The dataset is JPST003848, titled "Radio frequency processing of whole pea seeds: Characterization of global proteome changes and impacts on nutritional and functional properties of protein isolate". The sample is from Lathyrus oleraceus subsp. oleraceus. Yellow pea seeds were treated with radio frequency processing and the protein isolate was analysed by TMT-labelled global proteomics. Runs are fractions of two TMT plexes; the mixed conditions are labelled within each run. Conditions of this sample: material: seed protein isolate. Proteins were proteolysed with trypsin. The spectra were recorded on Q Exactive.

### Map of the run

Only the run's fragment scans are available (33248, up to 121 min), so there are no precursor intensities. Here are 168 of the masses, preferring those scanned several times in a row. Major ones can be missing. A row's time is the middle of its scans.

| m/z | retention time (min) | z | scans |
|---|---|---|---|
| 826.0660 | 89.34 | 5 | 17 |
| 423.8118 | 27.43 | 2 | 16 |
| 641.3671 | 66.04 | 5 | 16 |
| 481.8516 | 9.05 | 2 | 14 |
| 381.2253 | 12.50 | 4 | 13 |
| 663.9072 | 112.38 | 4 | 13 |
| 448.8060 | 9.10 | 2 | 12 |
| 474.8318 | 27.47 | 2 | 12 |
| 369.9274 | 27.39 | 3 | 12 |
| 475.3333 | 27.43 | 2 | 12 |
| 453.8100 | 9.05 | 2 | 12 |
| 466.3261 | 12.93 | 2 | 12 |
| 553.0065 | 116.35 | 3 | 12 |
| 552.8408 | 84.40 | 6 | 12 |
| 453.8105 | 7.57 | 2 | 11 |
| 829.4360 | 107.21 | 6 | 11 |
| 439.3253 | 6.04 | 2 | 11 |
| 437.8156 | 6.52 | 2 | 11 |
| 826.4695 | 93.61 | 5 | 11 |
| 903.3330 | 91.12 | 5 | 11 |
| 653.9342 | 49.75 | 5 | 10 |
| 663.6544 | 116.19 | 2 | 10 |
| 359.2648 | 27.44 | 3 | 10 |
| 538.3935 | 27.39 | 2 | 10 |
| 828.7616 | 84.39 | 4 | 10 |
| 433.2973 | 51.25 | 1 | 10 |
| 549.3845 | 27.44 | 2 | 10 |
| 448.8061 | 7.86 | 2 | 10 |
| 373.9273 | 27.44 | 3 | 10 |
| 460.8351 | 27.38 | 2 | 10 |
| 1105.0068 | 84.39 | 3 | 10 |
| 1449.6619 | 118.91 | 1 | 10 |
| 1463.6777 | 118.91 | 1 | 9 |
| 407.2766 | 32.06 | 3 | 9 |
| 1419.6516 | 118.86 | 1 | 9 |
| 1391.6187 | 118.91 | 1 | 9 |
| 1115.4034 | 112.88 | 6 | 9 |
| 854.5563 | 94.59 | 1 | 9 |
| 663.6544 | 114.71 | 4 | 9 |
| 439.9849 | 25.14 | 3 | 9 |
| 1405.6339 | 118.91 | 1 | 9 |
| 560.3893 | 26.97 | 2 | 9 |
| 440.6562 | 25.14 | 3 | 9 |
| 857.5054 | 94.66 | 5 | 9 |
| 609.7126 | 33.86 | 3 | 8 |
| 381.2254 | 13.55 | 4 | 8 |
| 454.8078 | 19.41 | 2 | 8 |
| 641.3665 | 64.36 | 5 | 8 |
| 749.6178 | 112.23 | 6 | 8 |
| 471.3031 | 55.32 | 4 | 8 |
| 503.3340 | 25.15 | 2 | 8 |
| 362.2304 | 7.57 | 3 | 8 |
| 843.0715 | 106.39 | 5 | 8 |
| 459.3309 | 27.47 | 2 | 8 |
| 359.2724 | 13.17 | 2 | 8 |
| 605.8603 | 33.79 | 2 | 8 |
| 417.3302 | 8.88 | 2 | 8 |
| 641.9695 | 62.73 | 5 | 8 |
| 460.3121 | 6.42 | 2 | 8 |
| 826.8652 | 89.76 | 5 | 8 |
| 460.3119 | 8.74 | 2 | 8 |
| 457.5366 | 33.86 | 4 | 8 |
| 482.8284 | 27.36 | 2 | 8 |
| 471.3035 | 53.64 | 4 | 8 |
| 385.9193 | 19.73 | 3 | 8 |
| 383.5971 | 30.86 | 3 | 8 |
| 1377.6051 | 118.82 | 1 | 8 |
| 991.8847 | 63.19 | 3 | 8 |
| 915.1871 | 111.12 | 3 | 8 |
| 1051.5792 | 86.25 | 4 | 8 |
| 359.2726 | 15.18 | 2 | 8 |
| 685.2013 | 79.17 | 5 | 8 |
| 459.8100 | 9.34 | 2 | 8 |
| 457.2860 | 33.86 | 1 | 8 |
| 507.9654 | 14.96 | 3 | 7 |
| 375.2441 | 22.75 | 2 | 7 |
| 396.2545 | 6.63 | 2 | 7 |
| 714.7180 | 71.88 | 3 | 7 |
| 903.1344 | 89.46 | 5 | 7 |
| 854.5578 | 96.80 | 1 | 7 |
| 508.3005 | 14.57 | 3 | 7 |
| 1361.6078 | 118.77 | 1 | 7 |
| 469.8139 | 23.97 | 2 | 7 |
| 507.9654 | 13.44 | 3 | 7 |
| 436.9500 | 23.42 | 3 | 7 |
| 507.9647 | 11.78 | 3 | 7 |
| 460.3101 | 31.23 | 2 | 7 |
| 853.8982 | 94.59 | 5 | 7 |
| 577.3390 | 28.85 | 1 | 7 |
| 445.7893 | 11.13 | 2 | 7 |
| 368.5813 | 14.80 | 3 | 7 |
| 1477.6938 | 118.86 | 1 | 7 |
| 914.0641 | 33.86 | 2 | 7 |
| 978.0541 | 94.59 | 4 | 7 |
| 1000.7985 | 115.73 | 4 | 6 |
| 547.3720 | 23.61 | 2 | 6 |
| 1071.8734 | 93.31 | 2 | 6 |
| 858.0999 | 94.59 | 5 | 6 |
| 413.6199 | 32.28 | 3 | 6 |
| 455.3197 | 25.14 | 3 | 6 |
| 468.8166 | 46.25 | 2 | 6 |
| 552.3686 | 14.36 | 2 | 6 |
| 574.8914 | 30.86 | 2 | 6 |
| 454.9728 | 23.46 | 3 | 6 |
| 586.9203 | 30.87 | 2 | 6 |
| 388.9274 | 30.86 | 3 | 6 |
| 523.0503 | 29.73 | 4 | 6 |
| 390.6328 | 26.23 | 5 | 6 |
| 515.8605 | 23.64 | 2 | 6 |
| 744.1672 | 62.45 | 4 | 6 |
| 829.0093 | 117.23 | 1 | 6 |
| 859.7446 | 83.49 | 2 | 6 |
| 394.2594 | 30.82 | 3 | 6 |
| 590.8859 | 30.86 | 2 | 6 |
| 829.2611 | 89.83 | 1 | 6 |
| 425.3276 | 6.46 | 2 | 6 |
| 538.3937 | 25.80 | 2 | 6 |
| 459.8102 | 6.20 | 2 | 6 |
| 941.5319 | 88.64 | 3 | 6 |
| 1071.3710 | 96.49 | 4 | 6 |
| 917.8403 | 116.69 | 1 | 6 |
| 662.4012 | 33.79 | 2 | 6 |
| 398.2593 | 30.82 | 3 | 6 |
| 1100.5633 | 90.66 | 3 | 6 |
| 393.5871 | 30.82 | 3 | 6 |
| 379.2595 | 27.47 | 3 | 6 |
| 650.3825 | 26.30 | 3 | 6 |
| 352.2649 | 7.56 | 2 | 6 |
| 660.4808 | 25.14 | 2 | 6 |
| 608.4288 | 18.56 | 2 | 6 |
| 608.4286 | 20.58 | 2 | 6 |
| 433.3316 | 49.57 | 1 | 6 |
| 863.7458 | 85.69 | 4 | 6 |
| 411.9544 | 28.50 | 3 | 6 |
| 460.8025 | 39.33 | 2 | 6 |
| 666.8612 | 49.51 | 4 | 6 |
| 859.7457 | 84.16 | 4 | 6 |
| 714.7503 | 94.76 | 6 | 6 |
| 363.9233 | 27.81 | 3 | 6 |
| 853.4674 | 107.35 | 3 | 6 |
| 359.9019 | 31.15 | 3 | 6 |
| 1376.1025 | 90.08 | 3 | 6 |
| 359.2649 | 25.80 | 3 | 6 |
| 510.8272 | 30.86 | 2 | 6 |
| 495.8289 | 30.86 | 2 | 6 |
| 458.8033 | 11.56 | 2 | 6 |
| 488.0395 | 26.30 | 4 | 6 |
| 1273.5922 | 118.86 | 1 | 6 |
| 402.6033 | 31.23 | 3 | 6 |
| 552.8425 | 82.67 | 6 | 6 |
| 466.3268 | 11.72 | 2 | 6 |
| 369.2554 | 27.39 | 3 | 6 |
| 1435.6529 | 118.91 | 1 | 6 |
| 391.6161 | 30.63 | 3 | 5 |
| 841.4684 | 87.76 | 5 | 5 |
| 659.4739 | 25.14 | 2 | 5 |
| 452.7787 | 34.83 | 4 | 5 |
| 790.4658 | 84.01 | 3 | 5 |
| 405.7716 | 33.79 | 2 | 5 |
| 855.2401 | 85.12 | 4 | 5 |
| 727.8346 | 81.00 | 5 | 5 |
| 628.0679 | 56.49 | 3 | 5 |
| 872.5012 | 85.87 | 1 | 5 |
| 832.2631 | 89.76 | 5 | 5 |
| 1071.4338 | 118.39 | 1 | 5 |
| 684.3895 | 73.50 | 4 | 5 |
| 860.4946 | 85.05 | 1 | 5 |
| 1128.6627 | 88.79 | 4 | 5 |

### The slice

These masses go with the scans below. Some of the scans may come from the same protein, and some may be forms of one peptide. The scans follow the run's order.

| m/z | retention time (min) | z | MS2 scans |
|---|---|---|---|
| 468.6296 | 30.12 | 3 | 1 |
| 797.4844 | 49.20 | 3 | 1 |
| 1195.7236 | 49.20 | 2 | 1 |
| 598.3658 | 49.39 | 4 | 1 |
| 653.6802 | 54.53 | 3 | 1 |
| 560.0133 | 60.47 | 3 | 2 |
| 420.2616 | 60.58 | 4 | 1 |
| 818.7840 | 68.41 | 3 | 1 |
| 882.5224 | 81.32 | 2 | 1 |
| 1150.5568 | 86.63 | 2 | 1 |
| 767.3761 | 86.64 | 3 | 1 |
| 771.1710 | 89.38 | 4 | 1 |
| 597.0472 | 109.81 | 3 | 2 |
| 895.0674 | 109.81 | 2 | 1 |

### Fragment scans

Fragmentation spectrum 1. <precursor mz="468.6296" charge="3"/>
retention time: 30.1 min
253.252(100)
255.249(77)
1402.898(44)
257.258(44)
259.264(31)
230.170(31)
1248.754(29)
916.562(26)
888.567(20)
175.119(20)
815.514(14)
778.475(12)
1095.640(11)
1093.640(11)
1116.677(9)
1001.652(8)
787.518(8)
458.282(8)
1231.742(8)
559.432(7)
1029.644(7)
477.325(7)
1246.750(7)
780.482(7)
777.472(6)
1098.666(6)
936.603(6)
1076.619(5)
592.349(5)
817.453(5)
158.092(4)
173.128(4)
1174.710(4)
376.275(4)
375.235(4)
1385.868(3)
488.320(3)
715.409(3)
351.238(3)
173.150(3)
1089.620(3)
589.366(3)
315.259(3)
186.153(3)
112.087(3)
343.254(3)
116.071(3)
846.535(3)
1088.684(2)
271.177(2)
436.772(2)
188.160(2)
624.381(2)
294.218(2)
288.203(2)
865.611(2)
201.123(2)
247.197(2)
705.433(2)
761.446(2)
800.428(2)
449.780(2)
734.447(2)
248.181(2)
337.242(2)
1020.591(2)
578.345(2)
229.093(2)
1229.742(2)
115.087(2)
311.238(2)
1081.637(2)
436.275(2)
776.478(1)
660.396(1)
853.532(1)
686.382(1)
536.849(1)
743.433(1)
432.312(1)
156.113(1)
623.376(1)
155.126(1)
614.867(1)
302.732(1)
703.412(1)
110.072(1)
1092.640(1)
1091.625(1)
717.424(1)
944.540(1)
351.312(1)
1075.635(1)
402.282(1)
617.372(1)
Top candidate: [TMT6plex]-K[TMT6plex]NNTISLR
Match confidence: secure
Fragment matches:
- 175.119: y(1)
- 288.203: y(2)
- 375.235: y(3)
- 488.320: y(4)
- 589.366: y(5)
- 703.412: y(6)
- 817.453: y(7)
- 294.218: b(1)^2
- 351.238: b(2)^2
- 815.514: b(3)
- 916.562: b(4)
- 1029.644: b(5)
- 1116.677: b(6)
- 158.092: y(1)-NH3
- 271.177: y(2)-NH3
- 686.382: y(6)-NH3
- 800.428: y(7)-NH3
- 449.780: b(4)-H2O^2
- 1098.666: b(6)-H2O
- 559.432: a(1)
- 787.518: a(3)
- 888.567: a(4)
- 1001.652: a(5)
- 1088.684: a(6)
- 112.087: R-NH3 immonium
- 230.170: tag ion

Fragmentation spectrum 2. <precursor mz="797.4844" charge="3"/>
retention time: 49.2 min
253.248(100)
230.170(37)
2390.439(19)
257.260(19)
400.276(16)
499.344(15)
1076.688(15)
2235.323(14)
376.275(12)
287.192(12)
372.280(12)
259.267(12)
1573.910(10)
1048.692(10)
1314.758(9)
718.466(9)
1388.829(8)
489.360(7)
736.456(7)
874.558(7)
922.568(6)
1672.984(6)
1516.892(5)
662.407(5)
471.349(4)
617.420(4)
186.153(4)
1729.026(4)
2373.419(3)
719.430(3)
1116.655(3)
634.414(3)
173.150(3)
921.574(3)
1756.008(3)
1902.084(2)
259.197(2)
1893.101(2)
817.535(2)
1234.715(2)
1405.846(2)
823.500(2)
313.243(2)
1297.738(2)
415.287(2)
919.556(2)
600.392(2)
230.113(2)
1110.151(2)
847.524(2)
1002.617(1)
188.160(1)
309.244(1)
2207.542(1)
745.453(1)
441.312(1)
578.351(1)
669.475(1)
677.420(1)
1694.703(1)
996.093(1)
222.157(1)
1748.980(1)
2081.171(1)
Top candidate: [TMT6plex]-GIVYGK[TMT6plex]PTNQGVTQLK[TMT6plex]
Match confidence: secure
Fragment matches:
- 376.275: y(1)
- 489.360: y(2)
- 617.420: y(3)
- 718.466: y(4)
- 817.535: y(5)
- 874.558: y(6)
- 1002.617: y(7)
- 1116.655: y(8)
- 1314.758: y(10)
- 1729.026: y(12)
- 996.093: y(14)^2
- 287.192: b(1)
- 400.276: b(2)
- 499.344: b(3)
- 662.407: b(4)
- 719.430: b(5)
- 1076.688: b(6)
- 1388.829: b(9)
- 1516.892: b(10)
- 1573.910: b(11)
- 1672.984: b(12)
- 1902.084: b(14)
- 600.392: y(3)-NH3
- 1297.738: y(10)-NH3
- 1756.008: b(13)-H2O
- 259.197: a(1)
- 372.280: a(2)
- 471.349: a(3)
- 634.414: a(4)
- 1048.692: a(6)
- 2390.439: precursor
- 578.351: internal YGK[TMT6plex]
- 677.420: internal VYGK[TMT6plex]
- 230.170: tag ion

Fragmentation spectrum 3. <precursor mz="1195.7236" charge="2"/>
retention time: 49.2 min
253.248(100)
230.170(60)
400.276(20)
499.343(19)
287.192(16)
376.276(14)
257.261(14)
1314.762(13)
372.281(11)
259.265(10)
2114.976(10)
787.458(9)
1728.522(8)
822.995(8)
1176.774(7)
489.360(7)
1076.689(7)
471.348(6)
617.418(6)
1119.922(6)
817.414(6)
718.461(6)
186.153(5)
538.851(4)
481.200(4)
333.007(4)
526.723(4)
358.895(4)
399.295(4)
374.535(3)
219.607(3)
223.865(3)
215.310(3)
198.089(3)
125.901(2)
Same neutral mass as scan 2, at another charge and at about the same time. The peaks in common include scan 2's b(2), b(3), b(6), y(1), y(2), y(3), y(4) and y(10).
Top candidate: [TMT6plex]-GIVYGK[TMT6plex]PTNQGVTQLK[TMT6plex]
Match confidence: secure
Fragment matches:
- 376.276: y(1)
- 489.360: y(2)
- 617.418: y(3)
- 718.461: y(4)
- 1314.762: y(10)
- 287.192: b(1)
- 400.276: b(2)
- 499.343: b(3)
- 1076.689: b(6)
- 787.458: b(11)^2
- 372.281: a(2)
- 471.348: a(3)
- 230.170: tag ion

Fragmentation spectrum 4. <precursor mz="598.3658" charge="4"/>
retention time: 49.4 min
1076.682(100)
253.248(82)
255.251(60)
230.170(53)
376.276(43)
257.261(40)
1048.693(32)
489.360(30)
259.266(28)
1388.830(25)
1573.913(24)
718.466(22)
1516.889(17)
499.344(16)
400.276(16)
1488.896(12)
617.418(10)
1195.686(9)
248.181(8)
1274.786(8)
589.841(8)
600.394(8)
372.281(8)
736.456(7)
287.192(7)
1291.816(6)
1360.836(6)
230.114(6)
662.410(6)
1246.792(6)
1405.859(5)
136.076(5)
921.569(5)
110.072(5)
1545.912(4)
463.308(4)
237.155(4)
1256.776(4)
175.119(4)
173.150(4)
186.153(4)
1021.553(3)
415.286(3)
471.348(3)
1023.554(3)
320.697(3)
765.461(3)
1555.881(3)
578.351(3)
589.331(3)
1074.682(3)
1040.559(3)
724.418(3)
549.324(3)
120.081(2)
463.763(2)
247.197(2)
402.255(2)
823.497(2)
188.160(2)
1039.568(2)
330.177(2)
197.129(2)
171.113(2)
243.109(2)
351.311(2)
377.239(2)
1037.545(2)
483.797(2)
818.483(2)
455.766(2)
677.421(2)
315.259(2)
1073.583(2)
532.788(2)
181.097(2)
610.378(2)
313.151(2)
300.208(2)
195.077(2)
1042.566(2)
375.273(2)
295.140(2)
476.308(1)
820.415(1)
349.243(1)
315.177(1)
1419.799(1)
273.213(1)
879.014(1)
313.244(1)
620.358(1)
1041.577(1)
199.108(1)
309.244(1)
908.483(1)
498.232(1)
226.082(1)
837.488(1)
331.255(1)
Same neutral mass as scan 3, at another charge and at about the same time. Recurring here: that scan's b(1), b(2), b(3), b(6), y(1), y(2), y(3) and y(4).
Top candidate: [TMT6plex]-GIVYGK[TMT6plex]PTNQGVTQLK[TMT6plex]
Match confidence: secure
Fragment matches:
- 376.276: y(1)
- 489.360: y(2)
- 617.418: y(3)
- 718.466: y(4)
- 287.192: b(1)
- 400.276: b(2)
- 499.344: b(3)
- 662.410: b(4)
- 1076.682: b(6)
- 1274.786: b(8)
- 1388.830: b(9)
- 1516.889: b(10)
- 1573.913: b(11)
- 600.394: y(3)-NH3
- 1256.776: b(8)-H2O
- 372.281: a(2)
- 471.348: a(3)
- 1048.693: a(6)
- 1246.792: a(8)
- 1360.836: a(9)
- 1488.896: a(10)
- 1545.912: a(11)
- 171.113: internal PT-CO
- 181.097: internal PT-H2O
- 199.108: internal PT
- 230.114: internal TQ
- 243.109: internal NQ
- 295.140: internal PTN-H2O
- 313.151: internal PTN
- 415.286: internal GK[TMT6plex]
- 498.232: internal PTNQG
- 578.351: internal YGK[TMT6plex]
- 677.421: internal VYGK[TMT6plex]
- 136.076: Y immonium
- 230.170: tag ion

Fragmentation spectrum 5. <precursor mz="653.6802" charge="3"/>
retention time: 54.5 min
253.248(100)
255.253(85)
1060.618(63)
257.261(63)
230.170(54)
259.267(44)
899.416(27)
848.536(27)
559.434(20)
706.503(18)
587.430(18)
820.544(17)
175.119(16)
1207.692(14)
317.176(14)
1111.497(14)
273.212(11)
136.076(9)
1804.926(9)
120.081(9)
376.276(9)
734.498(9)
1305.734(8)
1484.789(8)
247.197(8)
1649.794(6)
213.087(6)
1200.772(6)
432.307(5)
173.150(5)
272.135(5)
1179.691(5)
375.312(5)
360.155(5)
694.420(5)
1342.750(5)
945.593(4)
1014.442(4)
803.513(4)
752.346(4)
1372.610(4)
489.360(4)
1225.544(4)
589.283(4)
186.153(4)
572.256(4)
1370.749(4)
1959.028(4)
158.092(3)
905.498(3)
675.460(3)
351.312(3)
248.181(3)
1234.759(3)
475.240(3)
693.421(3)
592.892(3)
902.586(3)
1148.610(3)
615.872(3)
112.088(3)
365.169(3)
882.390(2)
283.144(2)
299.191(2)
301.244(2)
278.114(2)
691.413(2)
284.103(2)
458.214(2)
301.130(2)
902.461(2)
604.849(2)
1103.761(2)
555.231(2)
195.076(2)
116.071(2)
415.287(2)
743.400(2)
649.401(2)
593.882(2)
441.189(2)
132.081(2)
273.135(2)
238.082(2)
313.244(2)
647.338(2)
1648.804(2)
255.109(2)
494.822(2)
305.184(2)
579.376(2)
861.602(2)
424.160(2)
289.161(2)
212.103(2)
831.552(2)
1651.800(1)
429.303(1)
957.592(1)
Top candidate: [TMT6plex]-K[TMT6plex]FNPDFYNWNR
Match confidence: secure
Fragment matches:
- 175.119: y(1)
- 289.161: y(2)
- 475.240: y(3)
- 589.283: y(4)
- 752.346: y(5)
- 899.416: y(6)
- 1014.442: y(7)
- 1111.497: y(8)
- 1225.544: y(9)
- 1372.610: y(10)
- 587.430: b(1)
- 734.498: b(2)
- 848.536: b(3)
- 945.593: b(4)
- 1060.618: b(5)
- 1207.692: b(6)
- 1370.749: b(7)
- 1484.789: b(8)
- 158.092: y(1)-NH3
- 272.135: y(2)-NH3
- 458.214: y(3)-NH3
- 572.256: y(4)-NH3
- 882.390: y(6)-NH3
- 559.434: a(1)
- 706.503: a(2)
- 820.544: a(3)
- 1179.691: a(6)
- 1342.750: a(7)
- 1959.028: precursor
- 360.155: internal PDF
- 112.088: R-NH3 immonium
- 120.081: F immonium
- 136.076: Y immonium
- 230.170: tag ion

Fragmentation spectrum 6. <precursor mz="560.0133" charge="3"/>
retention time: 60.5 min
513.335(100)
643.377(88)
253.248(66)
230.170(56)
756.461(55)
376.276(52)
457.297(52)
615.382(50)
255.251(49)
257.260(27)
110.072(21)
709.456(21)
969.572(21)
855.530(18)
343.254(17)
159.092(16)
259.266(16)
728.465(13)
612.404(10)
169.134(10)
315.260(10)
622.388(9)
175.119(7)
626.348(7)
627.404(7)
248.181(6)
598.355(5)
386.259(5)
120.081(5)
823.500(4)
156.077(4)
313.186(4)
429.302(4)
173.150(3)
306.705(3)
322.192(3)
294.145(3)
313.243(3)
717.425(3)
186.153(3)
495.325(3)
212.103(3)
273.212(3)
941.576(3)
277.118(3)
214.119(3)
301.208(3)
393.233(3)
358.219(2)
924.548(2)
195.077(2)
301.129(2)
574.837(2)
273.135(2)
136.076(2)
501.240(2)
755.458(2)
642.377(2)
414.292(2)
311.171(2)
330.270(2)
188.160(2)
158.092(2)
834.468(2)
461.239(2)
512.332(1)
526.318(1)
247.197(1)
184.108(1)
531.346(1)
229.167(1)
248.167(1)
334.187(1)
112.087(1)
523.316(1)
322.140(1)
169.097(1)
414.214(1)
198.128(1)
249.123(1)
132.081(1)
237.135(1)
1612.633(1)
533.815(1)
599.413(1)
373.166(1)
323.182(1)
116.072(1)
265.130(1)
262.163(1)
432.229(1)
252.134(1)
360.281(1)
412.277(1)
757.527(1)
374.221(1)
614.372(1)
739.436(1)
Top candidate: [TMT6plex]-INWLVNPVHK[TMT6plex]
Match confidence: secure
Fragment matches:
- 376.276: y(1)
- 513.335: y(2)
- 612.404: y(3)
- 306.705: y(3)^2
- 709.456: y(4)
- 823.500: y(5)
- 343.254: b(1)
- 457.297: b(2)
- 643.377: b(3)
- 756.461: b(4)
- 855.530: b(5)
- 969.572: b(6)
- 495.325: y(2)-H2O
- 626.348: b(3)-NH3
- 739.436: b(4)-NH3
- 315.260: a(1)
- 429.302: a(2)
- 615.382: a(3)
- 728.465: a(4)
- 941.576: a(6)
- 184.108: internal NP-CO
- 212.103: internal NP
- 214.119: internal VN
- 237.135: internal VH
- 273.135: internal NW-CO
- 301.129: internal NW
- 311.171: internal VNP
- 334.187: internal PVH
- 414.214: internal NWL
- 110.072: H immonium
- 159.092: W immonium
- 230.170: tag ion

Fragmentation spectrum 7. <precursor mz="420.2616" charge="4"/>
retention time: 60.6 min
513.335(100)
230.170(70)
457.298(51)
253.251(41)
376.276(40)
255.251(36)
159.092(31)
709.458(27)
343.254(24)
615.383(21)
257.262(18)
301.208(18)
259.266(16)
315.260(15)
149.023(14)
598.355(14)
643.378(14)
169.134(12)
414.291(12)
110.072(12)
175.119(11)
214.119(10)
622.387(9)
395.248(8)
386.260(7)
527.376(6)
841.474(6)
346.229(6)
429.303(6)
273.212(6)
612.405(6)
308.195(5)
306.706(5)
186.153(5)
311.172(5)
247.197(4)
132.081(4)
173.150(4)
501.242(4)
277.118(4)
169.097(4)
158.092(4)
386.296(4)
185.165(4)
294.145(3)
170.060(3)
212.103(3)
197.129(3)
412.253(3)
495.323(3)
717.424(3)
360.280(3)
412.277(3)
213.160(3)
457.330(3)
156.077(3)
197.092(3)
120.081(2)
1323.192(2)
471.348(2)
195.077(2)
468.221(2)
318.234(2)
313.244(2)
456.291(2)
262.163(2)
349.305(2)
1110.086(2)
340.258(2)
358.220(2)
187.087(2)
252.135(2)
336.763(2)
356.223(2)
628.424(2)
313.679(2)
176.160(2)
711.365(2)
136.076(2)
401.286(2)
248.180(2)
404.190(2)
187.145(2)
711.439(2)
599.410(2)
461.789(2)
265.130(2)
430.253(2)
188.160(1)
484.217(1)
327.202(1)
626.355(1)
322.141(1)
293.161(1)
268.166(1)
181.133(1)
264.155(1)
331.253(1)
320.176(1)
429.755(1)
The same neutral mass as scan 6, in a different charge state and at about the same time. Shared peaks include scan 6's b(1), b(2), b(3), y(1), y(2), y(3), y(3)^2 and y(4).
Top candidate: [TMT6plex]-INWLVNPVHK[TMT6plex]
Match confidence: secure
Fragment matches:
- 376.276: y(1)
- 513.335: y(2)
- 612.405: y(3)
- 306.706: y(3)^2
- 709.458: y(4)
- 412.253: y(5)^2
- 461.789: y(6)^2
- 308.195: y(6)^3
- 343.254: b(1)
- 457.298: b(2)
- 643.378: b(3)
- 495.323: y(2)-H2O
- 626.355: b(3)-NH3
- 315.260: a(1)
- 429.303: a(2)
- 615.383: a(3)
- 169.134: internal PV-CO
- 185.165: internal LV-CO
- 197.129: internal PV
- 212.103: internal NP
- 213.160: internal LV
- 214.119: internal VN
- 311.172: internal VNP
- 327.202: internal LVN
- 110.072: H immonium
- 159.092: W immonium
- 230.170: tag ion

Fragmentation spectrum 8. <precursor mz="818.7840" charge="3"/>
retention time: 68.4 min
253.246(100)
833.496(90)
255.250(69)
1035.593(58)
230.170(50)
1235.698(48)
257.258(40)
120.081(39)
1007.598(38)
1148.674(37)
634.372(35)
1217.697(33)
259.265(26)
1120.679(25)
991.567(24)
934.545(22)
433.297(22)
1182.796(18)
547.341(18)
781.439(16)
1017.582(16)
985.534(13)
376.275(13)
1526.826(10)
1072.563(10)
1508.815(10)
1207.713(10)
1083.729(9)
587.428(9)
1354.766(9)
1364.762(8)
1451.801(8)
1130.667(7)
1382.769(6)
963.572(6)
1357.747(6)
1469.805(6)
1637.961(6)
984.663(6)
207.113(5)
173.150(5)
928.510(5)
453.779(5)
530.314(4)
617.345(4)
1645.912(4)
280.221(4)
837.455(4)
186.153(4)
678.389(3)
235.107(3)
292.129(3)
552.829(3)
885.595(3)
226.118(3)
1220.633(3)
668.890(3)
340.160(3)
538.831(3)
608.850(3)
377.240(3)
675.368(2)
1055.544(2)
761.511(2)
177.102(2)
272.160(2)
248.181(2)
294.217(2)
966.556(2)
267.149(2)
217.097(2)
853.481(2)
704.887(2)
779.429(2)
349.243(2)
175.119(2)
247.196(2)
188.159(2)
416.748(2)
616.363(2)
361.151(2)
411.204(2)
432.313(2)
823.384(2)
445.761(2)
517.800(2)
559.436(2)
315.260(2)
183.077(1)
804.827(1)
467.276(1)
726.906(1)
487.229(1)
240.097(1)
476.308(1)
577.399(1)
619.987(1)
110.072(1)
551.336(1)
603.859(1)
Top candidate: [TMT6plex]-K[TMT6plex]MDTTLSFSGFFSNGK[TMT6plex]
Match confidence: secure
Fragment matches:
- 376.275: y(1)
- 433.297: y(2)
- 547.341: y(3)
- 634.372: y(4)
- 781.439: y(5)
- 928.510: y(6)
- 985.534: y(7)
- 1072.563: y(8)
- 587.428: b(1)
- 294.217: b(1)^2
- 833.496: b(3)
- 934.545: b(4)
- 1035.593: b(5)
- 1148.674: b(6)
- 1235.698: b(7)
- 1382.769: b(8)
- 1469.805: b(9)
- 1526.826: b(10)
- 837.455: b(11)^2
- 530.314: y(3)-NH3
- 616.363: y(4)-H2O
- 617.345: y(4)-NH3
- 1055.544: y(8)-NH3
- 1017.582: b(5)-H2O
- 1130.667: b(6)-H2O
- 1217.697: b(7)-H2O
- 1364.762: b(8)-H2O
- 1451.801: b(9)-H2O
- 1508.815: b(10)-H2O
- 559.436: a(1)
- 1007.598: a(5)
- 1120.679: a(6)
- 1207.713: a(7)
- 207.113: internal SF-CO
- 217.097: internal SF-H2O
- 235.107: internal SF
- 292.129: internal FSG
- 120.081: F immonium
- 230.170: tag ion

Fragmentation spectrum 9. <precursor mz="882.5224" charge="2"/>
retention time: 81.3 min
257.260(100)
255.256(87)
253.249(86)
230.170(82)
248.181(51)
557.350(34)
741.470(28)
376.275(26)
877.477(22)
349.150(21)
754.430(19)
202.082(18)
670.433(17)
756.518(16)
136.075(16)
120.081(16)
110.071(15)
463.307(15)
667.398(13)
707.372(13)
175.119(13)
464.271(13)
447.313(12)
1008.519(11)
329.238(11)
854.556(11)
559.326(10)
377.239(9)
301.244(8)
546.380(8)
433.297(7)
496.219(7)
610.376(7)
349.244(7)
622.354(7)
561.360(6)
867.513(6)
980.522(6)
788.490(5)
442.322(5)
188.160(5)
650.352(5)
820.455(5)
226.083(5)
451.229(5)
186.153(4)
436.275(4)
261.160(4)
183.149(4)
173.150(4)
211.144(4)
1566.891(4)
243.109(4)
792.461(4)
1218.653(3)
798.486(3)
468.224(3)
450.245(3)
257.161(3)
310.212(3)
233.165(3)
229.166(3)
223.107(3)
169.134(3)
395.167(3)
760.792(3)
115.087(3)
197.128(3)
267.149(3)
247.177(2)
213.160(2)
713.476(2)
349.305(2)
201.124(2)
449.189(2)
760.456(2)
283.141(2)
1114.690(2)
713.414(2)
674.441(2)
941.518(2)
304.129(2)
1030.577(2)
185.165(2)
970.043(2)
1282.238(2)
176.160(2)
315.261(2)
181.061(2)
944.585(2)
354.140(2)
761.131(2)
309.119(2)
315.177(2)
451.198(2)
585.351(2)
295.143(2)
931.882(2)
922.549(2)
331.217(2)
Top candidate: [TMT6plex]-FSWGLGMPIVAK[TMT6plex]
Match confidence: secure
Fragment matches:
- 376.275: y(1)
- 447.313: y(2)
- 546.380: y(3)
- 756.518: y(5)
- 944.585: y(7)
- 1114.690: y(9)
- 377.239: b(1)
- 464.271: b(2)
- 650.352: b(3)
- 707.372: b(4)
- 820.455: b(5)
- 877.477: b(6)
- 1008.519: b(7)
- 1218.653: b(9)
- 349.244: a(1)
- 436.275: a(2)
- 622.354: a(3)
- 792.461: a(5)
- 980.522: a(7)
- 120.081: F immonium
- 230.170: tag ion

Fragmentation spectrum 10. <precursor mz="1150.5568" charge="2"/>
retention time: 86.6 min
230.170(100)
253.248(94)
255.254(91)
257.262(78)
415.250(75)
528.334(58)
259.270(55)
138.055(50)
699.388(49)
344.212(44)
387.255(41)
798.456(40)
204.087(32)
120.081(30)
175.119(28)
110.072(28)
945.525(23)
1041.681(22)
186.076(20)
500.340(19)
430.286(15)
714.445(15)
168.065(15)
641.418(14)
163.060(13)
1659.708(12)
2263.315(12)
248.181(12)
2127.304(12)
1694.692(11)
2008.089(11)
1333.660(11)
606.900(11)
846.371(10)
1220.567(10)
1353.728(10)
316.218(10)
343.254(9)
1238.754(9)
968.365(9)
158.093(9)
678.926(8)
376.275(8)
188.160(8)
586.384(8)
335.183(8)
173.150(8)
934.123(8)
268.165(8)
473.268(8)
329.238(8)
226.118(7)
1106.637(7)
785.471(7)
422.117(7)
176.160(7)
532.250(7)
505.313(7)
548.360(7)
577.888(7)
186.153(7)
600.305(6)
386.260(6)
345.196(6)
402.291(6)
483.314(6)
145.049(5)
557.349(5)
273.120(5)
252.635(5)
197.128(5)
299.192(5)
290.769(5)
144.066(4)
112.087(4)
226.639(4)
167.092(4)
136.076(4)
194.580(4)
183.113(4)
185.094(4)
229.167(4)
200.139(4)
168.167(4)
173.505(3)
Top candidate: [+229.1629]-NAILSGC[+45.9877]SAGGLTSILQC[+45.9877]DR
Match confidence: probable
Fragment matches:
- 175.119: y(1)
- 1659.708: y(16)
- 344.212: b(1)
- 415.250: b(2)
- 528.334: b(3)
- 641.418: b(4)
- 785.471: b(6)
- 158.093: y(1)-NH3
- 273.120: y(2)-NH3
- 422.117: y(3)-NH3
- 316.218: a(1)
- 387.255: a(2)
- 500.340: a(3)
- 112.087: R-NH3 immonium
- 230.170: tag ion

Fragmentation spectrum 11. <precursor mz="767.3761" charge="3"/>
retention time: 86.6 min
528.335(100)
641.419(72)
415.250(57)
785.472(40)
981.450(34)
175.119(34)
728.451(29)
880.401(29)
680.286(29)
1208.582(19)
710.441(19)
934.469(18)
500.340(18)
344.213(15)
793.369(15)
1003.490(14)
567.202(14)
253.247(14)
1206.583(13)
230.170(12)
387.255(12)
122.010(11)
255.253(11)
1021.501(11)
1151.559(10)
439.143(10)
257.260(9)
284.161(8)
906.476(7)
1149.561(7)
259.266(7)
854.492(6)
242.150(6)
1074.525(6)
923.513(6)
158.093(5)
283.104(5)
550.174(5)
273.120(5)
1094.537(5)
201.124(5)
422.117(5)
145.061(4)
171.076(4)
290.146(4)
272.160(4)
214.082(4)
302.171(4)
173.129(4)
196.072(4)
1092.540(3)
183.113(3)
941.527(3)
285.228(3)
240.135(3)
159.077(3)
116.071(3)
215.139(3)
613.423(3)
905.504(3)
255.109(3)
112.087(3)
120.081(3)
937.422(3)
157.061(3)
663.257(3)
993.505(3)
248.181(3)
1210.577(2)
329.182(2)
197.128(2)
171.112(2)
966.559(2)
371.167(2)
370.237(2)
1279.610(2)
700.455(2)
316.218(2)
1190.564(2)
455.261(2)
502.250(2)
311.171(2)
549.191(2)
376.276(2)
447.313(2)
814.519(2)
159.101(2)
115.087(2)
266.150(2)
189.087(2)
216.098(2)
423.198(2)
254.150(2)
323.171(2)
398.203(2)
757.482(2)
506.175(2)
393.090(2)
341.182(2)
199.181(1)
Same neutral mass as scan 10, in a different charge state and at about the same time. The peaks in common include scan 10's b(1), b(2), b(3), b(4), b(6) and y(1).
Top candidate: [+229.1629]-NAILSGC[+45.9877]SAGGLTSILQC[+45.9877]DR
Match confidence: probable
Fragment matches:
- 175.119: y(1)
- 290.146: y(2)
- 439.143: y(3)
- 567.202: y(4)
- 680.286: y(5)
- 793.369: y(6)
- 880.401: y(7)
- 981.450: y(8)
- 1094.537: y(9)
- 1151.559: y(10)
- 1208.582: y(11)
- 1279.610: y(12)
- 344.213: b(1)
- 415.250: b(2)
- 528.335: b(3)
- 641.419: b(4)
- 728.451: b(5)
- 785.472: b(6)
- 934.469: b(7)
- 1021.501: b(8)
- 1092.540: b(9)
- 1149.561: b(10)
- 1206.583: b(11)
- 158.093: y(1)-NH3
- 273.120: y(2)-NH3
- 422.117: y(3)-NH3
- 549.191: y(4)-H2O
- 550.174: y(4)-NH3
- 663.257: y(5)-NH3
- 1190.564: y(11)-H2O
- 710.441: b(5)-H2O
- 1003.490: b(8)-H2O
- 1074.525: b(9)-H2O
- 316.218: a(1)
- 387.255: a(2)
- 500.340: a(3)
- 613.423: a(4)
- 700.455: a(5)
- 757.482: a(6)
- 906.476: a(7)
- 993.505: a(8)
- 145.061: internal SG
- 159.077: internal SA
- 171.076: internal TS-H2O
- 171.112: internal GL
- 173.129: internal LS-CO
- 183.113: internal LS-H2O
- 189.087: internal TS
- 197.128: internal LT-H2O
- 201.124: internal LS
- 215.139: internal LT
- 216.098: internal SAG
- 242.150: internal LQ
- 254.150: internal GLT-H2O
- 272.160: internal GLT
- 284.161: internal LTS-H2O
- 302.171: internal LTS
- 329.182: internal GGLT
- 393.090: internal QC[+45.9877]D
- 506.175: internal LQC[+45.9877]D
- 112.087: R-NH3 immonium
- 230.170: tag ion

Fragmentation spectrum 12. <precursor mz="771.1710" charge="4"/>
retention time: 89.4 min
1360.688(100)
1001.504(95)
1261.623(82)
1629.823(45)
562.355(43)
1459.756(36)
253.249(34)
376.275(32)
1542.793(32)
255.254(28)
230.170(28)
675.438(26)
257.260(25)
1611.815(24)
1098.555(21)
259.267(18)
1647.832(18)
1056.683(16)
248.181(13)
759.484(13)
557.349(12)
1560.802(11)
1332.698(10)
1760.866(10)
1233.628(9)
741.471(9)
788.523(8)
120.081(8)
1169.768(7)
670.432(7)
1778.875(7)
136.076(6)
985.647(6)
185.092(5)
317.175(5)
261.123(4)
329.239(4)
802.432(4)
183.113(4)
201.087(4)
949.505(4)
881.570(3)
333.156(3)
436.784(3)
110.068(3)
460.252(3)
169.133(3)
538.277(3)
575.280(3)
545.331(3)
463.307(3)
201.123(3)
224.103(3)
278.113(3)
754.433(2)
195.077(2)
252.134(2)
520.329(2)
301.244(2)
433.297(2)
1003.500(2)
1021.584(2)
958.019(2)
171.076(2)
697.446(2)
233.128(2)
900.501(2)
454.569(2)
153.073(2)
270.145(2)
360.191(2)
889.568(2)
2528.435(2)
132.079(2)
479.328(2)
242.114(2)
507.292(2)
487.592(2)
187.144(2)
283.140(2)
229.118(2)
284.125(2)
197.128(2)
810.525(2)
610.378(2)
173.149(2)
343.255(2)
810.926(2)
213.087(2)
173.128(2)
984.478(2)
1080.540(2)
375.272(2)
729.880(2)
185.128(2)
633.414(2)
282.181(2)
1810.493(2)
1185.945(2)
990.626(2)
Top candidate: [TMT6plex]-RPASNMDPYVVTSMIAETTILWK[TMT6plex]
Match confidence: secure
Fragment matches:
- 376.275: y(1)
- 562.355: y(2)
- 675.438: y(3)
- 788.523: y(4)
- 889.568: y(5)
- 990.626: y(6)
- 1001.504: b(7)
- 1098.555: b(8)
- 1261.623: b(9)
- 1360.688: b(10)
- 1459.756: b(11)
- 1560.802: b(12)
- 1647.832: b(13)
- 1778.875: b(14)
- 545.331: y(2)-NH3
- 984.478: b(7)-NH3
- 1080.540: b(8)-H2O
- 1542.793: b(12)-H2O
- 1629.823: b(13)-H2O
- 1760.866: b(14)-H2O
- 1233.628: a(9)
- 1332.698: a(10)
- 173.128: internal VT-CO
- 183.113: internal VT-H2O
- 185.092: internal DP-CO
- 185.128: internal IA
- 201.087: internal AE
- 201.123: internal VT
- 213.087: internal DP
- 233.128: internal PY-CO
- 261.123: internal PY
- 360.191: internal PYV
- 136.076: Y immonium
- 230.170: tag ion
Apparently also in the isolation window: [TMT6plex]-LAMQEFMVLPVGASSFK[TMT6plex] (3+), giving y(3) 610.378, b(5) 802.432, b(6) 949.505, y(8) 1021.584

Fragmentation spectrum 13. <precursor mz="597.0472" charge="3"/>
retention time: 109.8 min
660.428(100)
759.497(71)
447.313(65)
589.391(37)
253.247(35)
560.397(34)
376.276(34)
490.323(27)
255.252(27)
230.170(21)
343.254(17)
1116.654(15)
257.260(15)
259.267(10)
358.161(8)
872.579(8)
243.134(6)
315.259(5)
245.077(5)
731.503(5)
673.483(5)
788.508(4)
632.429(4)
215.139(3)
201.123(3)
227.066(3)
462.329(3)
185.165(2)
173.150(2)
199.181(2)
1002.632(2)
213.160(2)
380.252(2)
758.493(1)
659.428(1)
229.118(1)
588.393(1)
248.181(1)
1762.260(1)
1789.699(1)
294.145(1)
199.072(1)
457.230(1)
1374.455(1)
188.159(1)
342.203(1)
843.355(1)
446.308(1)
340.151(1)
Top candidate: [TMT6plex]-IFVAVIEDLLAK[TMT6plex]
Match confidence: secure
Fragment matches:
- 376.276: y(1)
- 447.313: y(2)
- 560.397: y(3)
- 673.483: y(4)
- 788.508: y(5)
- 343.254: b(1)
- 490.323: b(2)
- 589.391: b(3)
- 660.428: b(4)
- 759.497: b(5)
- 872.579: b(6)
- 1116.654: b(8)
- 315.259: a(1)
- 462.329: a(2)
- 632.429: a(4)
- 731.503: a(5)
- 185.165: internal VI-CO
- 201.123: internal DL-CO
- 213.160: internal VI
- 215.139: internal IE-CO
- 227.066: internal ED-H2O
- 229.118: internal DL
- 243.134: internal IE
- 245.077: internal ED
- 340.151: internal IED-H2O
- 342.203: internal VIE
- 358.161: internal IED
- 457.230: internal VIED
- 230.170: tag ion

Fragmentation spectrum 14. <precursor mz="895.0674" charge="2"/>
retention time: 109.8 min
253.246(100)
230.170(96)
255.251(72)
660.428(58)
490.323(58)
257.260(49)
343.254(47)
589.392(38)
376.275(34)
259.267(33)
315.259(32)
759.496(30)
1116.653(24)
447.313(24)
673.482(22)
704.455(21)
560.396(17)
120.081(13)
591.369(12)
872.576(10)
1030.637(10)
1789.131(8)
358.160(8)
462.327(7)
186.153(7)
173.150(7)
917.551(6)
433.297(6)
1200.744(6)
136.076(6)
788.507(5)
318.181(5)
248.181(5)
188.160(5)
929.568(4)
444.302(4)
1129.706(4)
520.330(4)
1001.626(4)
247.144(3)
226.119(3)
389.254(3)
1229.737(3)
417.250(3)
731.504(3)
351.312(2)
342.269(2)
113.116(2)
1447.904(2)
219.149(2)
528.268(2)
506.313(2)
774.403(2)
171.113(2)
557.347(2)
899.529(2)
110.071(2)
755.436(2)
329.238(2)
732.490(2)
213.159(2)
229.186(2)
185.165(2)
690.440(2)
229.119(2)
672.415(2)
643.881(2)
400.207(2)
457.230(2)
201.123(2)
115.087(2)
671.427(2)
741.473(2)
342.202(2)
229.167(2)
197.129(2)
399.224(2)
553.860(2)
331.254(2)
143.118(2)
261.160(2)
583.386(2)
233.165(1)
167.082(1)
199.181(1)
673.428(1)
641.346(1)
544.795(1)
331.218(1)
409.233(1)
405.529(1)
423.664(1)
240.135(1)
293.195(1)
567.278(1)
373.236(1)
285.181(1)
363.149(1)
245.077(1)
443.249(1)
Same neutral mass as scan 13, in a different charge state and at about the same time. The peaks in common include scan 13's b(5), b(6), b(8), y(1), y(2), y(3), y(4) and y(5).
Top candidate: [TMT6plex]-IFVAVIEDLLAK[TMT6plex]
Match confidence: secure
Fragment matches:
- 376.275: y(1)
- 447.313: y(2)
- 560.396: y(3)
- 673.482: y(4)
- 788.507: y(5)
- 917.551: y(6)
- 1030.637: y(7)
- 1129.706: y(8)
- 1200.744: y(9)
- 343.254: b(1)
- 490.323: b(2)
- 589.392: b(3)
- 660.428: b(4)
- 759.496: b(5)
- 872.576: b(6)
- 1001.626: b(7)
- 1116.653: b(8)
- 1229.737: b(9)
- 315.259: a(1)
- 462.327: a(2)
- 731.504: a(5)
- 1789.131: precursor
- 143.118: internal VA-CO
- 171.113: internal VA
- 185.165: internal VI-CO
- 201.123: internal DL-CO
- 213.159: internal VI
- 219.149: internal FV-CO
- 229.119: internal DL
- 245.077: internal ED
- 247.144: internal FV
- 318.181: internal FVA
- 342.202: internal VIE
- 358.160: internal IED
- 417.250: internal FVAV
- 457.230: internal VIED
- 120.081: F immonium
- 230.170: tag ion

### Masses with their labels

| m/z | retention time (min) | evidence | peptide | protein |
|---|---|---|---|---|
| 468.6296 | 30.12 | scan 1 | [TMT6plex]-K[TMT6plex]NNTISLR | Ribosomal protein L15 (A0A9D4WQ37) |
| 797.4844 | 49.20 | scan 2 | [TMT6plex]-GIVYGK[TMT6plex]PTNQGVTQLK[TMT6plex] | Ribosomal protein L15 (A0A9D4WQ37) |
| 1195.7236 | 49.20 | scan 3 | [TMT6plex]-GIVYGK[TMT6plex]PTNQGVTQLK[TMT6plex] | Ribosomal protein L15 (A0A9D4WQ37) |
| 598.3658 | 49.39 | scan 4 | [TMT6plex]-GIVYGK[TMT6plex]PTNQGVTQLK[TMT6plex] | Ribosomal protein L15 (A0A9D4WQ37) |
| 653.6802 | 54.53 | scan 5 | [TMT6plex]-K[TMT6plex]FNPDFYNWNR | Pectin acetylesterase (A0A9D4XHF5) |
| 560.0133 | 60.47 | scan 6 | [TMT6plex]-INWLVNPVHK[TMT6plex] | Ribosomal protein L15 (A0A9D4WQ37) |
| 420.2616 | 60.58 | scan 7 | [TMT6plex]-INWLVNPVHK[TMT6plex] | Ribosomal protein L15 (A0A9D4WQ37) |
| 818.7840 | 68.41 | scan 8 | [TMT6plex]-K[TMT6plex]MDTTLSFSGFFSNGK[TMT6plex] | Pectin acetylesterase (A0A9D4XHF5) |
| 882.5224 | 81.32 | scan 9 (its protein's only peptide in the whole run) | [TMT6plex]-FSWGLGMPIVAK[TMT6plex] | 4-hydroxyphenylpyruvate dioxygenase (A0A9D5B8M1) (rests on one peptide) |
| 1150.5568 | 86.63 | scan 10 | [+229.1629]-NAILSGC[+45.9877]SAGGLTSILQC[+45.9877]DR | Pectin acetylesterase (A0A9D4XHF5) |
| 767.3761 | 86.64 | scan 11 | [+229.1629]-NAILSGC[+45.9877]SAGGLTSILQC[+45.9877]DR | Pectin acetylesterase (A0A9D4XHF5) |
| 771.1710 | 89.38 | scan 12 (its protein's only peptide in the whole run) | [TMT6plex]-RPASNMDPYVVTSMIAETTILWK[TMT6plex] | GS3A (or a close relative) (rests on one peptide) |
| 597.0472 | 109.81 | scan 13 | [TMT6plex]-IFVAVIEDLLAK[TMT6plex] | Pectin acetylesterase (A0A9D4XHF5) |
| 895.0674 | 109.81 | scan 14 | [TMT6plex]-IFVAVIEDLLAK[TMT6plex] | Pectin acetylesterase (A0A9D4XHF5) |

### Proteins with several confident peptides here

- Scans 1, 2, 3, 4, 6 and 7: 3 peptides of Ribosomal protein L15 (KIW84_053305, A0A9D4WQ37). These scans cover residues 105-120, 175-184 and 221-228 of its 231 residues.
- Scans 5, 8, 10, 11, 13 and 14: 4 peptides of Pectin acetylesterase (KIW84_043262, A0A9D4XHF5). These scans cover residues 93-119, 150-161 and 168-187 of its 393 residues.